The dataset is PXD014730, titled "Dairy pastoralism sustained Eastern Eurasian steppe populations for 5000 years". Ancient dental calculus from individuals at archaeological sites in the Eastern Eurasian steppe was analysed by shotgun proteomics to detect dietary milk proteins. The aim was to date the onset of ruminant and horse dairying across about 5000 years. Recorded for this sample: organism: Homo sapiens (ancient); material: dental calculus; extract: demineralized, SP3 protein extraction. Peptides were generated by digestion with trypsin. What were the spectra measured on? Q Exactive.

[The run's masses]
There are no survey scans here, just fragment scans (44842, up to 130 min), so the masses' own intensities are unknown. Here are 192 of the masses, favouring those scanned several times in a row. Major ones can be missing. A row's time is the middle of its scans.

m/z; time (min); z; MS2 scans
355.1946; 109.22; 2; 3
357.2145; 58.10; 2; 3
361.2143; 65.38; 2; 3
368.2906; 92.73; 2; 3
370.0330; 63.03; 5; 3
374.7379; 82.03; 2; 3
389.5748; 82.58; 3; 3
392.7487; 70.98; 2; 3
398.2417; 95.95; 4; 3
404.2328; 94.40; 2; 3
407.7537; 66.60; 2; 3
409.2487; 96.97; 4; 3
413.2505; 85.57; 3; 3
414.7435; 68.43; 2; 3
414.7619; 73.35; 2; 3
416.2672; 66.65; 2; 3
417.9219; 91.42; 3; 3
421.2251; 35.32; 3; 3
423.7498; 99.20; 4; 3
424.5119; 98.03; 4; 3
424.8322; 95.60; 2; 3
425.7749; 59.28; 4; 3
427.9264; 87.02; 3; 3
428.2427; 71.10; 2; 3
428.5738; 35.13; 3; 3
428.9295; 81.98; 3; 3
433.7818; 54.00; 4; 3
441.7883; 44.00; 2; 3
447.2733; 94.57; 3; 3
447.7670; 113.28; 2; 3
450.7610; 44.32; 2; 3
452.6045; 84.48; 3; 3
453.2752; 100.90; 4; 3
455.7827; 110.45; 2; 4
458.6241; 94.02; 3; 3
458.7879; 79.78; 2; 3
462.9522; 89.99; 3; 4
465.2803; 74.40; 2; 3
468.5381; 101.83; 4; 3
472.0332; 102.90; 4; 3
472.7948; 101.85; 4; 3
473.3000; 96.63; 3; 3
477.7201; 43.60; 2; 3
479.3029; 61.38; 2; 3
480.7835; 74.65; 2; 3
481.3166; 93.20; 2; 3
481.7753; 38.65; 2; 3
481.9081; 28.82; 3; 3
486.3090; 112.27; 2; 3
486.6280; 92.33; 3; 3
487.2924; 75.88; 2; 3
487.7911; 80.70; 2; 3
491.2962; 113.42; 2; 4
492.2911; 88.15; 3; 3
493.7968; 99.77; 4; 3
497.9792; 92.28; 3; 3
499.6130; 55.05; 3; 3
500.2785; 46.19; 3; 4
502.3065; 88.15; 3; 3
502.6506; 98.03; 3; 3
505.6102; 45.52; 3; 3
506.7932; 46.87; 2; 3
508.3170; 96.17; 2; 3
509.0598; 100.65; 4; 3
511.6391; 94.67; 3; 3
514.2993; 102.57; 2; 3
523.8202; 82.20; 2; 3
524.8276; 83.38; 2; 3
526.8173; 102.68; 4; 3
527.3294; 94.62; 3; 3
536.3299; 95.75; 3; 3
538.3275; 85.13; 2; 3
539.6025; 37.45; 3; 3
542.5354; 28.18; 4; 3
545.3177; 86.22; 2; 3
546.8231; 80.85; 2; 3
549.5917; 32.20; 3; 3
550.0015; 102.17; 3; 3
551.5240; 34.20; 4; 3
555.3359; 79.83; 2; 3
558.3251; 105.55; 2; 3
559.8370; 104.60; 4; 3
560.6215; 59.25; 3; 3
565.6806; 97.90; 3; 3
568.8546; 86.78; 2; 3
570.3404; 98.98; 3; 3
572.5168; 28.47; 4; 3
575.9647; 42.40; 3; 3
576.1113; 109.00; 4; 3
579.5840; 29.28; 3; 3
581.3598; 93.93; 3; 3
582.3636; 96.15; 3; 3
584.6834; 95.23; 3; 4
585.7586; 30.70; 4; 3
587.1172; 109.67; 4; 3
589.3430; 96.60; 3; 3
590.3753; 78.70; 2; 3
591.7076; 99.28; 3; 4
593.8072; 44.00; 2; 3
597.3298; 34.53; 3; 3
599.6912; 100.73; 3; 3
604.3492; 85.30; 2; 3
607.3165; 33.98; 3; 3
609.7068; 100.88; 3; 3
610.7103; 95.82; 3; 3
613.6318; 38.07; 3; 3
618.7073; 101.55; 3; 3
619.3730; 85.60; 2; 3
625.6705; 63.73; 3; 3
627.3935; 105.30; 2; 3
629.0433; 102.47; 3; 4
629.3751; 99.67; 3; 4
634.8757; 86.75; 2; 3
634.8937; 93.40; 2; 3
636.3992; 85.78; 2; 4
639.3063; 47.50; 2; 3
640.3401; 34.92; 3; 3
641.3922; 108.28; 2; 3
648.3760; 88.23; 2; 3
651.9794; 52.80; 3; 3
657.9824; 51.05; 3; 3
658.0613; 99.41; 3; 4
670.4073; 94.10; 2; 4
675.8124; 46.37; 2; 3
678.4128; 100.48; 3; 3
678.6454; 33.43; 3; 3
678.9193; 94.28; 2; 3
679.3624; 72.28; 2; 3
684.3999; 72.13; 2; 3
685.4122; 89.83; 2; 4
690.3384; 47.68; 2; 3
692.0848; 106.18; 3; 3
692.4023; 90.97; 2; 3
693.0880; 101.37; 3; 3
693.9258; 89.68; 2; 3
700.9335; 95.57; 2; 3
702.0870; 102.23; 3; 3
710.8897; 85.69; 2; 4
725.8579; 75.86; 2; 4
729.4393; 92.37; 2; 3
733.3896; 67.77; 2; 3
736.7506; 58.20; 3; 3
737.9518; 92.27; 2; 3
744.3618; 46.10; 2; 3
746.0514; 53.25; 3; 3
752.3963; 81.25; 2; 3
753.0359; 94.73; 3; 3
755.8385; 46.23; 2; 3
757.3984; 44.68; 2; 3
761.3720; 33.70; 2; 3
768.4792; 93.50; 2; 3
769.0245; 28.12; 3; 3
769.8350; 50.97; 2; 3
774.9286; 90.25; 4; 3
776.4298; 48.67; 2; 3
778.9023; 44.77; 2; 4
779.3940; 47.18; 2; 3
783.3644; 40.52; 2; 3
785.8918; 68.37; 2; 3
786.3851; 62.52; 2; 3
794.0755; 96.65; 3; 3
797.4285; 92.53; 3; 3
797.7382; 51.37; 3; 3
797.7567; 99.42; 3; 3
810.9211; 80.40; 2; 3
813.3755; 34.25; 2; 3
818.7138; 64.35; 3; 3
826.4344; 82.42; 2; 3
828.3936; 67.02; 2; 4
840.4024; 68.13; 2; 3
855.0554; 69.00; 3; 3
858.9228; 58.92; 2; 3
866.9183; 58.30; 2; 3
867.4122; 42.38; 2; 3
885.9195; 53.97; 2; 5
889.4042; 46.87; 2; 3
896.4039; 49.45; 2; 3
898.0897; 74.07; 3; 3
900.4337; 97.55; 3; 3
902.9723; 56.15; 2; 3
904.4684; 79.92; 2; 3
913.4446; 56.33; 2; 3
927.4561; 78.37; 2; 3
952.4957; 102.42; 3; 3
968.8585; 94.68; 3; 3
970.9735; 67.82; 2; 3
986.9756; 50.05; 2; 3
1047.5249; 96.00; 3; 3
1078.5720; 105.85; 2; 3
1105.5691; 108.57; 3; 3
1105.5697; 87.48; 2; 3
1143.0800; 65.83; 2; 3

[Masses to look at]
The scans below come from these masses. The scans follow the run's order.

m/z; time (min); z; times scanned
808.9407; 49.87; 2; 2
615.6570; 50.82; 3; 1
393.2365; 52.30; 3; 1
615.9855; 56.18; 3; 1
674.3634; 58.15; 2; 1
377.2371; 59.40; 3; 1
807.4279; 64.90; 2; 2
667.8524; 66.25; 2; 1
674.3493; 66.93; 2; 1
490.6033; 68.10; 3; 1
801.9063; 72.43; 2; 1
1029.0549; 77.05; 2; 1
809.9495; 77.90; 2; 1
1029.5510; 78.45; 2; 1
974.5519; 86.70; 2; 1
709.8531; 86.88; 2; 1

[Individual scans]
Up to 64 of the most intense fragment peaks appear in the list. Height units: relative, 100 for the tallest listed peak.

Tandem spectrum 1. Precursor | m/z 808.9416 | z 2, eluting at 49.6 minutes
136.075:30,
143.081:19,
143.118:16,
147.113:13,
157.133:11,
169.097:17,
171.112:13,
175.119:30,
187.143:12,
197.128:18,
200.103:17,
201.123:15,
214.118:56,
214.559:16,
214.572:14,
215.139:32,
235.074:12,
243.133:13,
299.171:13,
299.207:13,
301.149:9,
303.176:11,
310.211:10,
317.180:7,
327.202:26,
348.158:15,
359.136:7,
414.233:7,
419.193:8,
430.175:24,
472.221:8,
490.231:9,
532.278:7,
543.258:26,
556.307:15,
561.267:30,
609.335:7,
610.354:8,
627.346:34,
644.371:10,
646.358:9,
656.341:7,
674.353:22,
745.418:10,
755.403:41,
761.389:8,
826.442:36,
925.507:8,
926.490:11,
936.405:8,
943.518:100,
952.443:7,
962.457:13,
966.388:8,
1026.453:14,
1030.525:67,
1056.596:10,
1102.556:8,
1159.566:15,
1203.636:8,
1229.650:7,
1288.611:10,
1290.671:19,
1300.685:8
Sequence: AAALSM(ox)IPTKTGAAQAV, 98%
Interpreted peaks:
* 317.180 = y3
* 745.418 = y8
* 943.518 = y10
* 1056.596 = y11
* 1203.636 = y12
* 1290.671 = y13
* 143.081 = b2
* 214.118 = b3
* 327.202 = b4
* 414.233 = b5
* 561.267 = b6
* 674.353 = b7
* 1229.650 = b13
* 1300.685 = b14
* 171.112 = y2-18
* 299.171 = y3-18
* 925.507 = y10-18
* 926.490 = y10-17
* 543.258 = b6-18
* 610.354 = b7-64
* 656.341 = b7-18
* 299.207 = a4
* 646.358 = a7
* 200.103 = internal-GAA
* 301.149 = internal-TGAA
* 348.158 = internal-LSM(ox)
* 419.193 = internal-ALSM(ox)
* 556.307 = internal-PTKTGA

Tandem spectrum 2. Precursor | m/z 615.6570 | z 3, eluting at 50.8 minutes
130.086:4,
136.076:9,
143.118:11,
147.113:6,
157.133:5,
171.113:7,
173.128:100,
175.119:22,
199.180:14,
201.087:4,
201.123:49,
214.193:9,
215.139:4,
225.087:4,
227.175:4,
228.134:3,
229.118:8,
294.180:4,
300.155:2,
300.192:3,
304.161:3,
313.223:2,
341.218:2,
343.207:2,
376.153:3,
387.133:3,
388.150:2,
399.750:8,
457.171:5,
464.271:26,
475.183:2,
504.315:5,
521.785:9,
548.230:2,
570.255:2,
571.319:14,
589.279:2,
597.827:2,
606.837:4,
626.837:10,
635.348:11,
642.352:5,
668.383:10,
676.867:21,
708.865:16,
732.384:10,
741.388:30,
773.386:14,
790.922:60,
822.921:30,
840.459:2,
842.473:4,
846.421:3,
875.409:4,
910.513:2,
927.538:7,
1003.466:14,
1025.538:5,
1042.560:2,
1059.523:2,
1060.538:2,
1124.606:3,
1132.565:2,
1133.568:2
Sequence: TVVEM(ox)QVDEIGPSLRR, 99%
Interpreted peaks:
* 175.119 = y1
* 343.207 = y6^2
* 399.750 = y7^2
* 927.538 = y8
* 464.271 = y8^2
* 1042.560 = y9
* 521.785 = y9^2
* 571.319 = y10^2
* 635.348 = y11^2
* 708.865 = y12^2
* 773.386 = y13^2
* 822.921 = y14^2
* 201.123 = b2
* 300.192 = b3
* 668.383 = y6-17
* 910.513 = y8-17
* 1025.538 = y9-17
* 1124.606 = y10-17
* 626.837 = y11-17^2
* 676.867 = y12-64^2
* 741.388 = y13-64^2
* 790.922 = y14-64^2
* 173.128 = a2
* 143.118 = internal-IG-28
* 171.113 = internal-IG
* 228.134 = internal-QV
* 229.118 = internal-VE
* 300.155 = internal-EIG
* 376.153 = internal-VEM(ox)

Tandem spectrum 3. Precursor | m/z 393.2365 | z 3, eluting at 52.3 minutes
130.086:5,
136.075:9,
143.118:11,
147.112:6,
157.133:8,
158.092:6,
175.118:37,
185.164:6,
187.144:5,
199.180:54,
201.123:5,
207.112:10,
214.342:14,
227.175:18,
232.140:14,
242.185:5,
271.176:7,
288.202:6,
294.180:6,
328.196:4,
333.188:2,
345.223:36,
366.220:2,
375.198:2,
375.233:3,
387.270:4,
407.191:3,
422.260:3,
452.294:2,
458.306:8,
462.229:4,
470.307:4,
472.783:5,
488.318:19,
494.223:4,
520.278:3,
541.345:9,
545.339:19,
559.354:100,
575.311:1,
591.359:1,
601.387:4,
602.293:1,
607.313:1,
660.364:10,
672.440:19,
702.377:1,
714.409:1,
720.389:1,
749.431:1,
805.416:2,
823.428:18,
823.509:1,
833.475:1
Sequence: LLKYDSILGR, 99%
Interpreted peaks:
* 175.118 = y1
* 232.140 = y2
* 345.223 = y3
* 458.306 = y4
* 545.339 = y5
* 660.364 = y6
* 823.428 = y7
* 227.175 = b2
* 720.389 = b6
* 833.475 = b7
* 158.092 = y1-17
* 328.196 = y3-17
* 805.416 = y7-18
* 702.377 = b6-18
* 199.180 = a2
* 201.123 = internal-SI
* 242.185 = internal-LK
* 407.191 = internal-KYD
* 494.223 = internal-KYDS
* 520.278 = internal-LKYD
* 136.075 = Y immonium

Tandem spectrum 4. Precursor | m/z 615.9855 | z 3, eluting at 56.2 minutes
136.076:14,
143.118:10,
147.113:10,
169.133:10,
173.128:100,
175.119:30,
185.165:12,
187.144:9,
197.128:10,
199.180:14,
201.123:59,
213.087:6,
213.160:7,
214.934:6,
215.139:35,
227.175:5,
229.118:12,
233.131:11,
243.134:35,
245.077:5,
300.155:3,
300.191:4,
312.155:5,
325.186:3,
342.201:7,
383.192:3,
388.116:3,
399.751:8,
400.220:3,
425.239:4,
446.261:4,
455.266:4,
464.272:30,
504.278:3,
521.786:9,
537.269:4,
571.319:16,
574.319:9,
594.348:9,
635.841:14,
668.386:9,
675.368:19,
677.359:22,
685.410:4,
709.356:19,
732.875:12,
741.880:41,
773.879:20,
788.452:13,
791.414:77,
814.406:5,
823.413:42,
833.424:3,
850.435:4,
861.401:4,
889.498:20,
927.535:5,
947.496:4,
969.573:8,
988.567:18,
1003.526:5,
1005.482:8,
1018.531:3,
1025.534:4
Relative to scan 2, this peptide measures about 0.99 Da heavier. Recurring here: scan 2's b2, b3, y1, y7^2, y8, y8^2, y9^2 and y10^2. Shifted by that mass, divided by the ion's charge: that scan's y11^2 to 635.841, y12^2 to 709.356, y13^2 to 773.879, y14^2 to 823.413.
Sequence: TVVEM(ox)Q(deam)VDEIGPSLRR, 99%
Interpreted peaks:
* 175.119 = y1
* 685.410 = y6
* 399.751 = y7^2
* 927.535 = y8
* 464.272 = y8^2
* 521.786 = y9^2
* 571.319 = y10^2
* 635.841 = y11^2
* 709.356 = y12^2
* 773.879 = y13^2
* 823.413 = y14^2
* 201.123 = b2
* 300.191 = b3
* 668.386 = y6-17
* 455.266 = y8-18^2
* 1025.534 = y9-17
* 677.359 = y12-64^2
* 741.880 = y13-64^2
* 791.414 = y14-64^2
* 814.406 = y14-18^2
* 173.128 = a2
* 215.139 = internal-EI-28
* 229.118 = internal-VE
* 243.134 = internal-EI
* 245.077 = internal-DE
* 300.155 = internal-EIG

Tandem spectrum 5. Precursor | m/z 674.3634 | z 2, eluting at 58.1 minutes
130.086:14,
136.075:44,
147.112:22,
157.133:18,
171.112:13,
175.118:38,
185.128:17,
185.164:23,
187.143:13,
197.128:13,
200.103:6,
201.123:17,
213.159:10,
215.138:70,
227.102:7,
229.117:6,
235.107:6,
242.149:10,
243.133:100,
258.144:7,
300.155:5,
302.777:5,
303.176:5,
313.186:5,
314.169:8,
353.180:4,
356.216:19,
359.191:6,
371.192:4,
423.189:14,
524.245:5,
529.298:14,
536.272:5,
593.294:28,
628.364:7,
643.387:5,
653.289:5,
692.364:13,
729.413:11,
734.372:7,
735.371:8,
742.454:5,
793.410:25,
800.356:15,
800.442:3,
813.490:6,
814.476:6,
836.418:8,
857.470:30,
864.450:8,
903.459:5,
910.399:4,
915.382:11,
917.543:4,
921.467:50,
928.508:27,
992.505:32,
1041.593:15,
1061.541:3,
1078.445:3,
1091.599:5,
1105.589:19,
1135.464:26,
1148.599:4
Sequence: LELAGATVGIM(ox)EK, 99%
Interpreted peaks:
* 147.112 = y1
* 423.189 = y3
* 536.272 = y4
* 593.294 = y5
* 692.364 = y6
* 793.410 = y7
* 864.450 = y8
* 921.467 = y9
* 992.505 = y10
* 1105.589 = y11
* 243.133 = b2
* 356.216 = b3
* 130.086 = y1-17
* 258.144 = y2-18
* 359.191 = y3-64
* 529.298 = y5-64
* 628.364 = y6-64
* 729.413 = y7-64
* 857.470 = y9-64
* 903.459 = y9-18
* 928.508 = y10-64
* 1041.593 = y11-64
* 215.138 = a2
* 157.133 = internal-LA-28
* 171.112 = internal-GI
* 185.128 = internal-LA
* 200.103 = internal-AGA
* 201.123 = internal-TV
* 242.149 = internal-LAG
* 313.186 = internal-LAGA
* 314.169 = internal-ELA
* 371.192 = internal-ELAG

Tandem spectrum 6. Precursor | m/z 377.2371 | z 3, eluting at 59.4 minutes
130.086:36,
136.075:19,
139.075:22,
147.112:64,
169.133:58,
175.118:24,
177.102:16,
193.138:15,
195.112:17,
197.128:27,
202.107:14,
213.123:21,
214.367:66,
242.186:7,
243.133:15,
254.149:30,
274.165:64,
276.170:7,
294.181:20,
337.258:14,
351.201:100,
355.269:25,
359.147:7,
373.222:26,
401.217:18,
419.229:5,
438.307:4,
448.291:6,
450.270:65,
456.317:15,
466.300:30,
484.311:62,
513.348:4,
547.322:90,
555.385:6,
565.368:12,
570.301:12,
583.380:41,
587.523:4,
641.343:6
Sequence: KLIEVPVGFK, 99%
Interpreted peaks:
* 147.112 = y1
* 294.181 = y2
* 351.201 = y3
* 450.270 = y4
* 547.322 = y5
* 274.165 = y5^2
* 242.186 = b2
* 355.269 = b3
* 484.311 = b4
* 583.380 = b5
* 130.086 = y1-17
* 276.170 = y2-18
* 337.258 = b3-18
* 169.133 = b3-18^2
* 466.300 = b4-18
* 565.368 = b5-18
* 456.317 = a4
* 555.385 = a5
* 197.128 = internal-VP
* 243.133 = internal-IE
* 254.149 = internal-PVG
* 401.217 = internal-PVGF

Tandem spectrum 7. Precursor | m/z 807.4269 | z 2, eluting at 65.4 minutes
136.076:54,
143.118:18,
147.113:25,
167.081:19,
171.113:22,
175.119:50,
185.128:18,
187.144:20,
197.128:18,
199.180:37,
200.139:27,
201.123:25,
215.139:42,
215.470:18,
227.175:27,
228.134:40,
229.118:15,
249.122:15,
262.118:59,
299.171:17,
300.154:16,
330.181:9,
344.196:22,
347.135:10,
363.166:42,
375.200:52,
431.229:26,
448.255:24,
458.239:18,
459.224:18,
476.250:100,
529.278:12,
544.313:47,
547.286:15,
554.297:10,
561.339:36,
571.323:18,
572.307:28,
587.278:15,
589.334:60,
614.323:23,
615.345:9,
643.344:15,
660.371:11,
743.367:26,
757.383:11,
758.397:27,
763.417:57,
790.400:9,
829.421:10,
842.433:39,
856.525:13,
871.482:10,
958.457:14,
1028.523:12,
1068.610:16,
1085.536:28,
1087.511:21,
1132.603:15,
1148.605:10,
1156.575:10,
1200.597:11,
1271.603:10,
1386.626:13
Sequence: VAELLEEAGLPDAER as its M+2 isotope, 40%; EVTNGLGAGSRPEVAR as its M+1 isotope, 20%
Interpreted peaks under the best match:
* 175.119 = y1
* 375.200 = y3
* 587.278 = y5
* 757.383 = y7
* 171.113 = b2
* 300.154 = b3
* 143.118 = a2

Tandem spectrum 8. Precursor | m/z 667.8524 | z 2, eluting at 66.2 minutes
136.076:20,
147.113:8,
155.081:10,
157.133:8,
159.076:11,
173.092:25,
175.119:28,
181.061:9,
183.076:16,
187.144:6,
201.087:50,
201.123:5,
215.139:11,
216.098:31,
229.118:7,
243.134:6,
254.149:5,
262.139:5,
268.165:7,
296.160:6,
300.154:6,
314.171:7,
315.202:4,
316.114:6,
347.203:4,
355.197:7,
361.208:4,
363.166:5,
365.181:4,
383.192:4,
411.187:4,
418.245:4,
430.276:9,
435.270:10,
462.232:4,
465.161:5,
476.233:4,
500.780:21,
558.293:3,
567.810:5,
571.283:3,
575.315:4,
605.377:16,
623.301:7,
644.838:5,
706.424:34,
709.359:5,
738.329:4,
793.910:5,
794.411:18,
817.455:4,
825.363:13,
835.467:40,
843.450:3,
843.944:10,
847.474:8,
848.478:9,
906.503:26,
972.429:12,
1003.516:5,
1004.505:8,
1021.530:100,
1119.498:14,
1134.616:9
Sequence: EAIDAETGIFLR, 99%
Interpreted peaks:
* 175.119 = y1
* 435.270 = y3
* 605.377 = y5
* 706.424 = y6
* 835.467 = y7
* 906.503 = y8
* 1021.530 = y9
* 1134.616 = y10
* 567.810 = y10^2
* 201.087 = b2
* 314.171 = b3
* 817.455 = y7-18
* 1003.516 = y9-18
* 1004.505 = y9-17
* 183.076 = b2-18
* 296.160 = b3-18
* 411.187 = b4-18
* 173.092 = a2
* 159.076 = internal-TG
* 201.123 = internal-ID-28
* 229.118 = internal-ID
* 300.154 = internal-AID
* 316.114 = internal-DAE

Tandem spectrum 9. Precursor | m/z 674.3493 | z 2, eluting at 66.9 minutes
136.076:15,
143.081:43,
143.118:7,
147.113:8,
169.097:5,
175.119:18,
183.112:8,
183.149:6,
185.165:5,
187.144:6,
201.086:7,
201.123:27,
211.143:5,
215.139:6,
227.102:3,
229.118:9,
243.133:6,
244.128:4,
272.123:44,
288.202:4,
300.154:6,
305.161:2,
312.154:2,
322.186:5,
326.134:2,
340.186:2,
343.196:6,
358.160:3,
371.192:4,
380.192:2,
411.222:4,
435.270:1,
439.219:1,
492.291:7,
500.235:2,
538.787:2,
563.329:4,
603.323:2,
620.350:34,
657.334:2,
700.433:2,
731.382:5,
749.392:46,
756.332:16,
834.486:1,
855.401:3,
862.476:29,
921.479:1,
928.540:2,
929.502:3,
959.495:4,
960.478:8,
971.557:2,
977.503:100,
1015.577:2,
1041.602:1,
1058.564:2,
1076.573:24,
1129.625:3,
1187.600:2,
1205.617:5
Sequence: AAEVDLEGAGLFR, 99%
Interpreted peaks:
* 175.119 = y1
* 322.186 = y2
* 435.270 = y3
* 492.291 = y4
* 563.329 = y5
* 620.350 = y6
* 749.392 = y7
* 862.476 = y8
* 977.503 = y9
* 1076.573 = y10
* 538.787 = y10^2
* 1205.617 = y11
* 143.081 = b2
* 272.123 = b3
* 371.192 = b4
* 305.161 = y2-17
* 731.382 = y7-18
* 959.495 = y9-18
* 960.478 = y9-17
* 1058.564 = y10-18
* 1187.600 = y11-18
* 244.128 = a3
* 343.196 = a4
* 201.086 = internal-AE
* 215.139 = internal-LE-28
* 243.133 = internal-LE
* 300.154 = internal-AEV
* 358.160 = internal-DLE
Apparently also in the isolation window: VERGKLPINSEVEILGIR/3 at m/z 674.73, with b2 229.118, y2 288.202, y6 700.433, y8 928.540, y9 1015.577, y10 1129.625

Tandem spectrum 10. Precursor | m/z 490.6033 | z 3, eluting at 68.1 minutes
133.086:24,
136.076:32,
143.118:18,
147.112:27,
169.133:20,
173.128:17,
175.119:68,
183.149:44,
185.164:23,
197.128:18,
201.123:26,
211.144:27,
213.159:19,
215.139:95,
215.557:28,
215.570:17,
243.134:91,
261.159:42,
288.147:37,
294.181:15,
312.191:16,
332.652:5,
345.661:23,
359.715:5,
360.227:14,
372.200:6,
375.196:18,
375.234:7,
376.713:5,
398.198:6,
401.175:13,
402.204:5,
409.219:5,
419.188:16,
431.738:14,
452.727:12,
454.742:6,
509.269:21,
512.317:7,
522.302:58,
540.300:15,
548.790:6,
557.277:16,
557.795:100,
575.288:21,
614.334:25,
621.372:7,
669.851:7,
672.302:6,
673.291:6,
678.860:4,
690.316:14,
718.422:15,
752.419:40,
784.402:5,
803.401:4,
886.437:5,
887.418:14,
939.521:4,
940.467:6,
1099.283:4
Sequence: LELPLTLDERDR, 99%
Interpreted peaks:
* 175.119 = y1
* 575.288 = y4
* 288.147 = y4^2
* 690.316 = y5
* 345.661 = y5^2
* 803.401 = y6
* 402.204 = y6^2
* 452.727 = y7^2
* 509.269 = y8^2
* 557.795 = y9^2
* 372.200 = y9^3
* 614.334 = y10^2
* 678.860 = y11^2
* 243.134 = b2
* 557.277 = y4-18
* 672.302 = y5-18
* 673.291 = y5-17
* 886.437 = y7-18
* 887.418 = y7-17
* 548.790 = y9-18^2
* 669.851 = y11-18^2
* 215.139 = a2
* 183.149 = internal-LP-28
* 211.144 = internal-LP
* 294.181 = internal-PLT-18
* 312.191 = internal-PLT
* 401.175 = internal-DER
* 540.300 = internal-PLTLD
Apparently also in the isolation window: VVRPWNPVISRF/3 at m/z 490.62, with y3 409.219, y4 522.302, y5 621.372, y6 718.422, b6 752.419

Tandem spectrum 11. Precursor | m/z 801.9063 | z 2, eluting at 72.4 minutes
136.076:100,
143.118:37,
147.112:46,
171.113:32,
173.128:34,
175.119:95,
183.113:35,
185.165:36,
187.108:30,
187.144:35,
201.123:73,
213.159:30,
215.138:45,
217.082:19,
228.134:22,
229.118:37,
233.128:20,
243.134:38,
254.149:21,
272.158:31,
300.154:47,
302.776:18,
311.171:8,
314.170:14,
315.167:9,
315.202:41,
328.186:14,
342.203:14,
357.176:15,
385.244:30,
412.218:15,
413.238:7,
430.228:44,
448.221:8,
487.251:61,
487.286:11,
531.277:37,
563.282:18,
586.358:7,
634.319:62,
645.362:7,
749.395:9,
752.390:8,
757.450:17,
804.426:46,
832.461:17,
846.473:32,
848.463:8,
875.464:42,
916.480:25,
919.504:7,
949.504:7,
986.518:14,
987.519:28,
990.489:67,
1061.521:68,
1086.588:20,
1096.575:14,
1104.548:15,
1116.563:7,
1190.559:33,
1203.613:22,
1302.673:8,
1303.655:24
Sequence: ADLLEAN(deam)AGIFGPQ(deam)GK, 99%
Interpreted peaks:
* 147.112 = y1
* 430.228 = y4
* 487.251 = y5
* 634.319 = y6
* 804.426 = y8
* 875.464 = y9
* 990.489 = y10
* 1061.521 = y11
* 1190.559 = y12
* 1303.655 = y13
* 300.154 = b3
* 413.238 = b4
* 1116.563 = b11
* 187.108 = y2-17
* 315.167 = y3-18
* 412.218 = y4-18
* 272.158 = a3
* 385.244 = a4
* 314.170 = internal-LEA
* 342.203 = internal-DLL
* 357.176 = internal-N(deam)AGI

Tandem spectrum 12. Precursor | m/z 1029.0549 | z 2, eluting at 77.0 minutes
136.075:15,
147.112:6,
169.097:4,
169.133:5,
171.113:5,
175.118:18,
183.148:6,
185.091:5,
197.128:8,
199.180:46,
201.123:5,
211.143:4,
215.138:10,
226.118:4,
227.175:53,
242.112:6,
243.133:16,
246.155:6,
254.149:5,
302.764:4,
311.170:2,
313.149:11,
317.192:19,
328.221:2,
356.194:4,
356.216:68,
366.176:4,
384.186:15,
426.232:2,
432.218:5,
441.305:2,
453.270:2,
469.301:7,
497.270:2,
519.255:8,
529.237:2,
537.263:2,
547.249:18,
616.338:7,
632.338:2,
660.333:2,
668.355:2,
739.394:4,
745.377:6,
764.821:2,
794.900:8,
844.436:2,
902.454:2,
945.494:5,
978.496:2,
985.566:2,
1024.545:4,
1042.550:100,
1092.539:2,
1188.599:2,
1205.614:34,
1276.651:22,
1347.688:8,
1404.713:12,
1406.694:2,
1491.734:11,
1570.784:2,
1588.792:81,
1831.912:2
Sequence: IIELPSGAAYPTVEAIDAAR, 99%
Interpreted peaks:
* 175.118 = y1
* 246.155 = y2
* 317.192 = y3
* 432.218 = y4
* 616.338 = y6
* 745.377 = y7
* 945.494 = y9
* 1042.550 = y10
* 1205.614 = y11
* 1276.651 = y12
* 1347.688 = y13
* 1404.713 = y14
* 1491.734 = y15
* 1588.792 = y16
* 794.900 = y16^2
* 227.175 = b2
* 356.216 = b3
* 469.301 = b4
* 1024.545 = y10-18
* 1570.784 = y16-18
* 199.180 = a2
* 328.221 = a3
* 441.305 = a4
* 183.148 = internal-LP-28
* 185.091 = internal-PS
* 201.123 = internal-TV
* 211.143 = internal-LP
* 215.138 = internal-IE-28
* 242.112 = internal-PSG
* 243.133 = internal-IE
* 313.149 = internal-PSGA
* 384.186 = internal-PSGAA
* 453.270 = internal-IELP
* 547.249 = internal-PSGAAY
* 136.075 = Y immonium

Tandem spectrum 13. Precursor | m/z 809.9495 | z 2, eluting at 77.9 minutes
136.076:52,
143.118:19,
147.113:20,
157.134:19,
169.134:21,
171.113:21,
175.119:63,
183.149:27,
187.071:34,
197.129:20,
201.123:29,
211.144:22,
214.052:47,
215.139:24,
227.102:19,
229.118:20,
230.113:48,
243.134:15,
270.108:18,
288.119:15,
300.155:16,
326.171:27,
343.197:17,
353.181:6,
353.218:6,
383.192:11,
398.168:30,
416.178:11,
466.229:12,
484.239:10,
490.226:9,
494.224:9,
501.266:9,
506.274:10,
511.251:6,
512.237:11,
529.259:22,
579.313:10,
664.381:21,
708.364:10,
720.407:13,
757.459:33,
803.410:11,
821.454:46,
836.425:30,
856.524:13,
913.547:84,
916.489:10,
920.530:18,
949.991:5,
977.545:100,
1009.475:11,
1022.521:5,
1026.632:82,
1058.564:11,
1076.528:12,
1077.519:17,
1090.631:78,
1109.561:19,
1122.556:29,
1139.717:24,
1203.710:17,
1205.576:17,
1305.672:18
Sequence: GETQILGVTTLAM(ox)LR, 99%
Interpreted peaks:
* 175.119 = y1
* 506.274 = y4
* 720.407 = y6
* 821.454 = y7
* 920.530 = y8
* 977.545 = y9
* 1090.631 = y10
* 1203.710 = y11
* 187.071 = b2
* 288.119 = b3
* 416.178 = b4
* 529.259 = b5
* 757.459 = y7-64
* 856.524 = y8-64
* 913.547 = y9-64
* 1026.632 = y10-64
* 1139.717 = y11-64
* 270.108 = b3-18
* 398.168 = b4-18
* 511.251 = b5-18
* 512.237 = b5-17
* 501.266 = a5
* 343.197 = internal-TQI

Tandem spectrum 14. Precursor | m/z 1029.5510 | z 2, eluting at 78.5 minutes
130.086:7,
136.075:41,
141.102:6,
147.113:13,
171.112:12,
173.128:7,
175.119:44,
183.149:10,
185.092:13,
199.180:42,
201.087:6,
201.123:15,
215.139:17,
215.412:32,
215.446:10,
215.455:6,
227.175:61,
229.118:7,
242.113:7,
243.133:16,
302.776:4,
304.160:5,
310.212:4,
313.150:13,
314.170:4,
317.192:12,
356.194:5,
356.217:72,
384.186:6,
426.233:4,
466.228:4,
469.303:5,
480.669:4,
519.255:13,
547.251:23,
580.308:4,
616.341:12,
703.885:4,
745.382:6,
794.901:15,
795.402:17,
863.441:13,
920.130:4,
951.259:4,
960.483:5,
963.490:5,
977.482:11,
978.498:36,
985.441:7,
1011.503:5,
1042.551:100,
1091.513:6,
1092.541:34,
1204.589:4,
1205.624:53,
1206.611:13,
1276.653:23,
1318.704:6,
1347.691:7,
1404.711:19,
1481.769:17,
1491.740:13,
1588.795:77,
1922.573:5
Sequence: IIELPSGAAYPTVEAIDAAR as its M+1 isotope, 99%
Interpreted peaks:
* 175.119 = y1
* 317.192 = y3
* 616.341 = y6
* 745.382 = y7
* 1042.551 = y10
* 1205.624 = y11
* 1276.653 = y12
* 1347.691 = y13
* 1404.711 = y14
* 1491.740 = y15
* 1588.795 = y16
* 794.901 = y16^2
* 227.175 = b2
* 356.217 = b3
* 469.303 = b4
* 199.180 = a2
* 173.128 = internal-TV-28
* 185.092 = internal-PS
* 201.087 = internal-EA
* 201.123 = internal-TV
* 215.139 = internal-IE-28
* 229.118 = internal-VE
* 242.113 = internal-PSG
* 243.133 = internal-IE
* 313.150 = internal-PSGA
* 314.170 = internal-EAI
* 384.186 = internal-PSGAA
* 547.251 = internal-PSGAAY
* 136.075 = Y immonium
* 795.402 = y16^2 iso1

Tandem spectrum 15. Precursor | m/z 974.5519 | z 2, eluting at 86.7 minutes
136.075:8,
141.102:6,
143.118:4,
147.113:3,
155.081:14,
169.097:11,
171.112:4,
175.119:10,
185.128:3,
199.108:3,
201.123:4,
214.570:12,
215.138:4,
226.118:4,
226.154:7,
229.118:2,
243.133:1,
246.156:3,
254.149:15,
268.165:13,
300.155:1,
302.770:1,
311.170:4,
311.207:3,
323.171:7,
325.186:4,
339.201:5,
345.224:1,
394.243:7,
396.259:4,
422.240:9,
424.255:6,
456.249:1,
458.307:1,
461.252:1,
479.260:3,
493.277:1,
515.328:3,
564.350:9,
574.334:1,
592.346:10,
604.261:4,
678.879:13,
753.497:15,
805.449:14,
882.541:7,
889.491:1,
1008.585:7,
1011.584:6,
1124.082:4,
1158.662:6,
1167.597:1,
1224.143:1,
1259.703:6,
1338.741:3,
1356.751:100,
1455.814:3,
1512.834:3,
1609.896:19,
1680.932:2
Sequence: GLPAPGVPTFEEPVVLVAR, 99%
Interpreted peaks:
* 175.119 = y1
* 246.156 = y2
* 345.224 = y3
* 458.307 = y4
* 753.497 = y7
* 882.541 = y8
* 1011.584 = y9
* 1158.662 = y10
* 1259.703 = y11
* 1356.751 = y12
* 678.879 = y12^2
* 1455.814 = y13
* 1512.834 = y14
* 1609.896 = y15
* 805.449 = y15^2
* 1680.932 = y16
* 889.491 = y17^2
* 171.112 = b2
* 268.165 = b3
* 339.201 = b4
* 493.277 = b6
* 592.346 = b7
* 1338.741 = y12-18
* 574.334 = b7-18
* 143.118 = a2
* 311.207 = a4
* 564.350 = a7
* 141.102 = internal-PA-28
* 155.081 = internal-PG
* 169.097 = internal-PA
* 199.108 = internal-PT
* 226.118 = internal-APG
* 254.149 = internal-PGV
* 323.171 = internal-PAPG
* 325.186 = internal-APGV
* 422.240 = internal-PAPGV
* 604.261 = internal-PTFEE

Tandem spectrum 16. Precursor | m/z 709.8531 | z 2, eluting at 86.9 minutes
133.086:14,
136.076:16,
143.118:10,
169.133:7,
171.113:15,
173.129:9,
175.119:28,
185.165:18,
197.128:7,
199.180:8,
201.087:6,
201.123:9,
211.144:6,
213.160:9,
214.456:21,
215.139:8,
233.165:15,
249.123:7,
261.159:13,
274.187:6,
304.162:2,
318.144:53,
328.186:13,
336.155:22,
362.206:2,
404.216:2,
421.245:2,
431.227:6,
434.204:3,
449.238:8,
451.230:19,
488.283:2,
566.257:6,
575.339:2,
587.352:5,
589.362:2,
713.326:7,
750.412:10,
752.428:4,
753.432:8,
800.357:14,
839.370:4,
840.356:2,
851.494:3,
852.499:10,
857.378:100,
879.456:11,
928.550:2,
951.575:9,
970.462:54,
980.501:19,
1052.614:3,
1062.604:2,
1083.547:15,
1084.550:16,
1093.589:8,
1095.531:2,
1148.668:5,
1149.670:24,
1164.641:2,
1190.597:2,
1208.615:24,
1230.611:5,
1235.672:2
Sequence: STFLLGSFN(deam)FER, 99%
Interpreted peaks:
* 175.119 = y1
* 304.162 = y2
* 451.230 = y3
* 566.257 = y4
* 713.326 = y5
* 800.357 = y6
* 857.378 = y7
* 970.462 = y8
* 1083.547 = y9
* 1230.611 = y10
* 336.155 = b3
* 449.238 = b4
* 434.204 = y3-17
* 839.370 = y7-18
* 840.356 = y7-17
* 318.144 = b3-18
* 431.227 = b4-18
* 421.245 = a4
* 143.118 = internal-LG-28
* 171.113 = internal-LG
* 233.165 = internal-FL-28
* 249.123 = internal-TF
* 261.159 = internal-FL
* 362.206 = internal-TFL
* 1084.550 = y9 iso1

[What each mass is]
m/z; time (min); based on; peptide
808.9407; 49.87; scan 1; AAALSM(ox)IPTKTGAAQAV
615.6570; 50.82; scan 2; TVVEM(ox)QVDEIGPSLRR
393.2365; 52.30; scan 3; LLKYDSILGR
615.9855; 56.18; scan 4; TVVEM(ox)Q(deam)VDEIGPSLRR
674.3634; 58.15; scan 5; LELAGATVGIM(ox)EK
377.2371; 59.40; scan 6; KLIEVPVGFK
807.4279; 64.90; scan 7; VAELLEEAGLPDAER as its M+2 isotope (only a guess)
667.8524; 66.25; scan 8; EAIDAETGIFLR
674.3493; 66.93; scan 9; AAEVDLEGAGLFR
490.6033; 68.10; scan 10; LELPLTLDERDR
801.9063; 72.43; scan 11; ADLLEAN(deam)AGIFGPQ(deam)GK
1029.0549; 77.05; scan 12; IIELPSGAAYPTVEAIDAAR
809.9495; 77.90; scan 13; GETQILGVTTLAM(ox)LR
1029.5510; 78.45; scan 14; IIELPSGAAYPTVEAIDAAR as its M+1 isotope
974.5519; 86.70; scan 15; GLPAPGVPTFEEPVVLVAR
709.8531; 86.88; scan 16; STFLLGSFN(deam)FER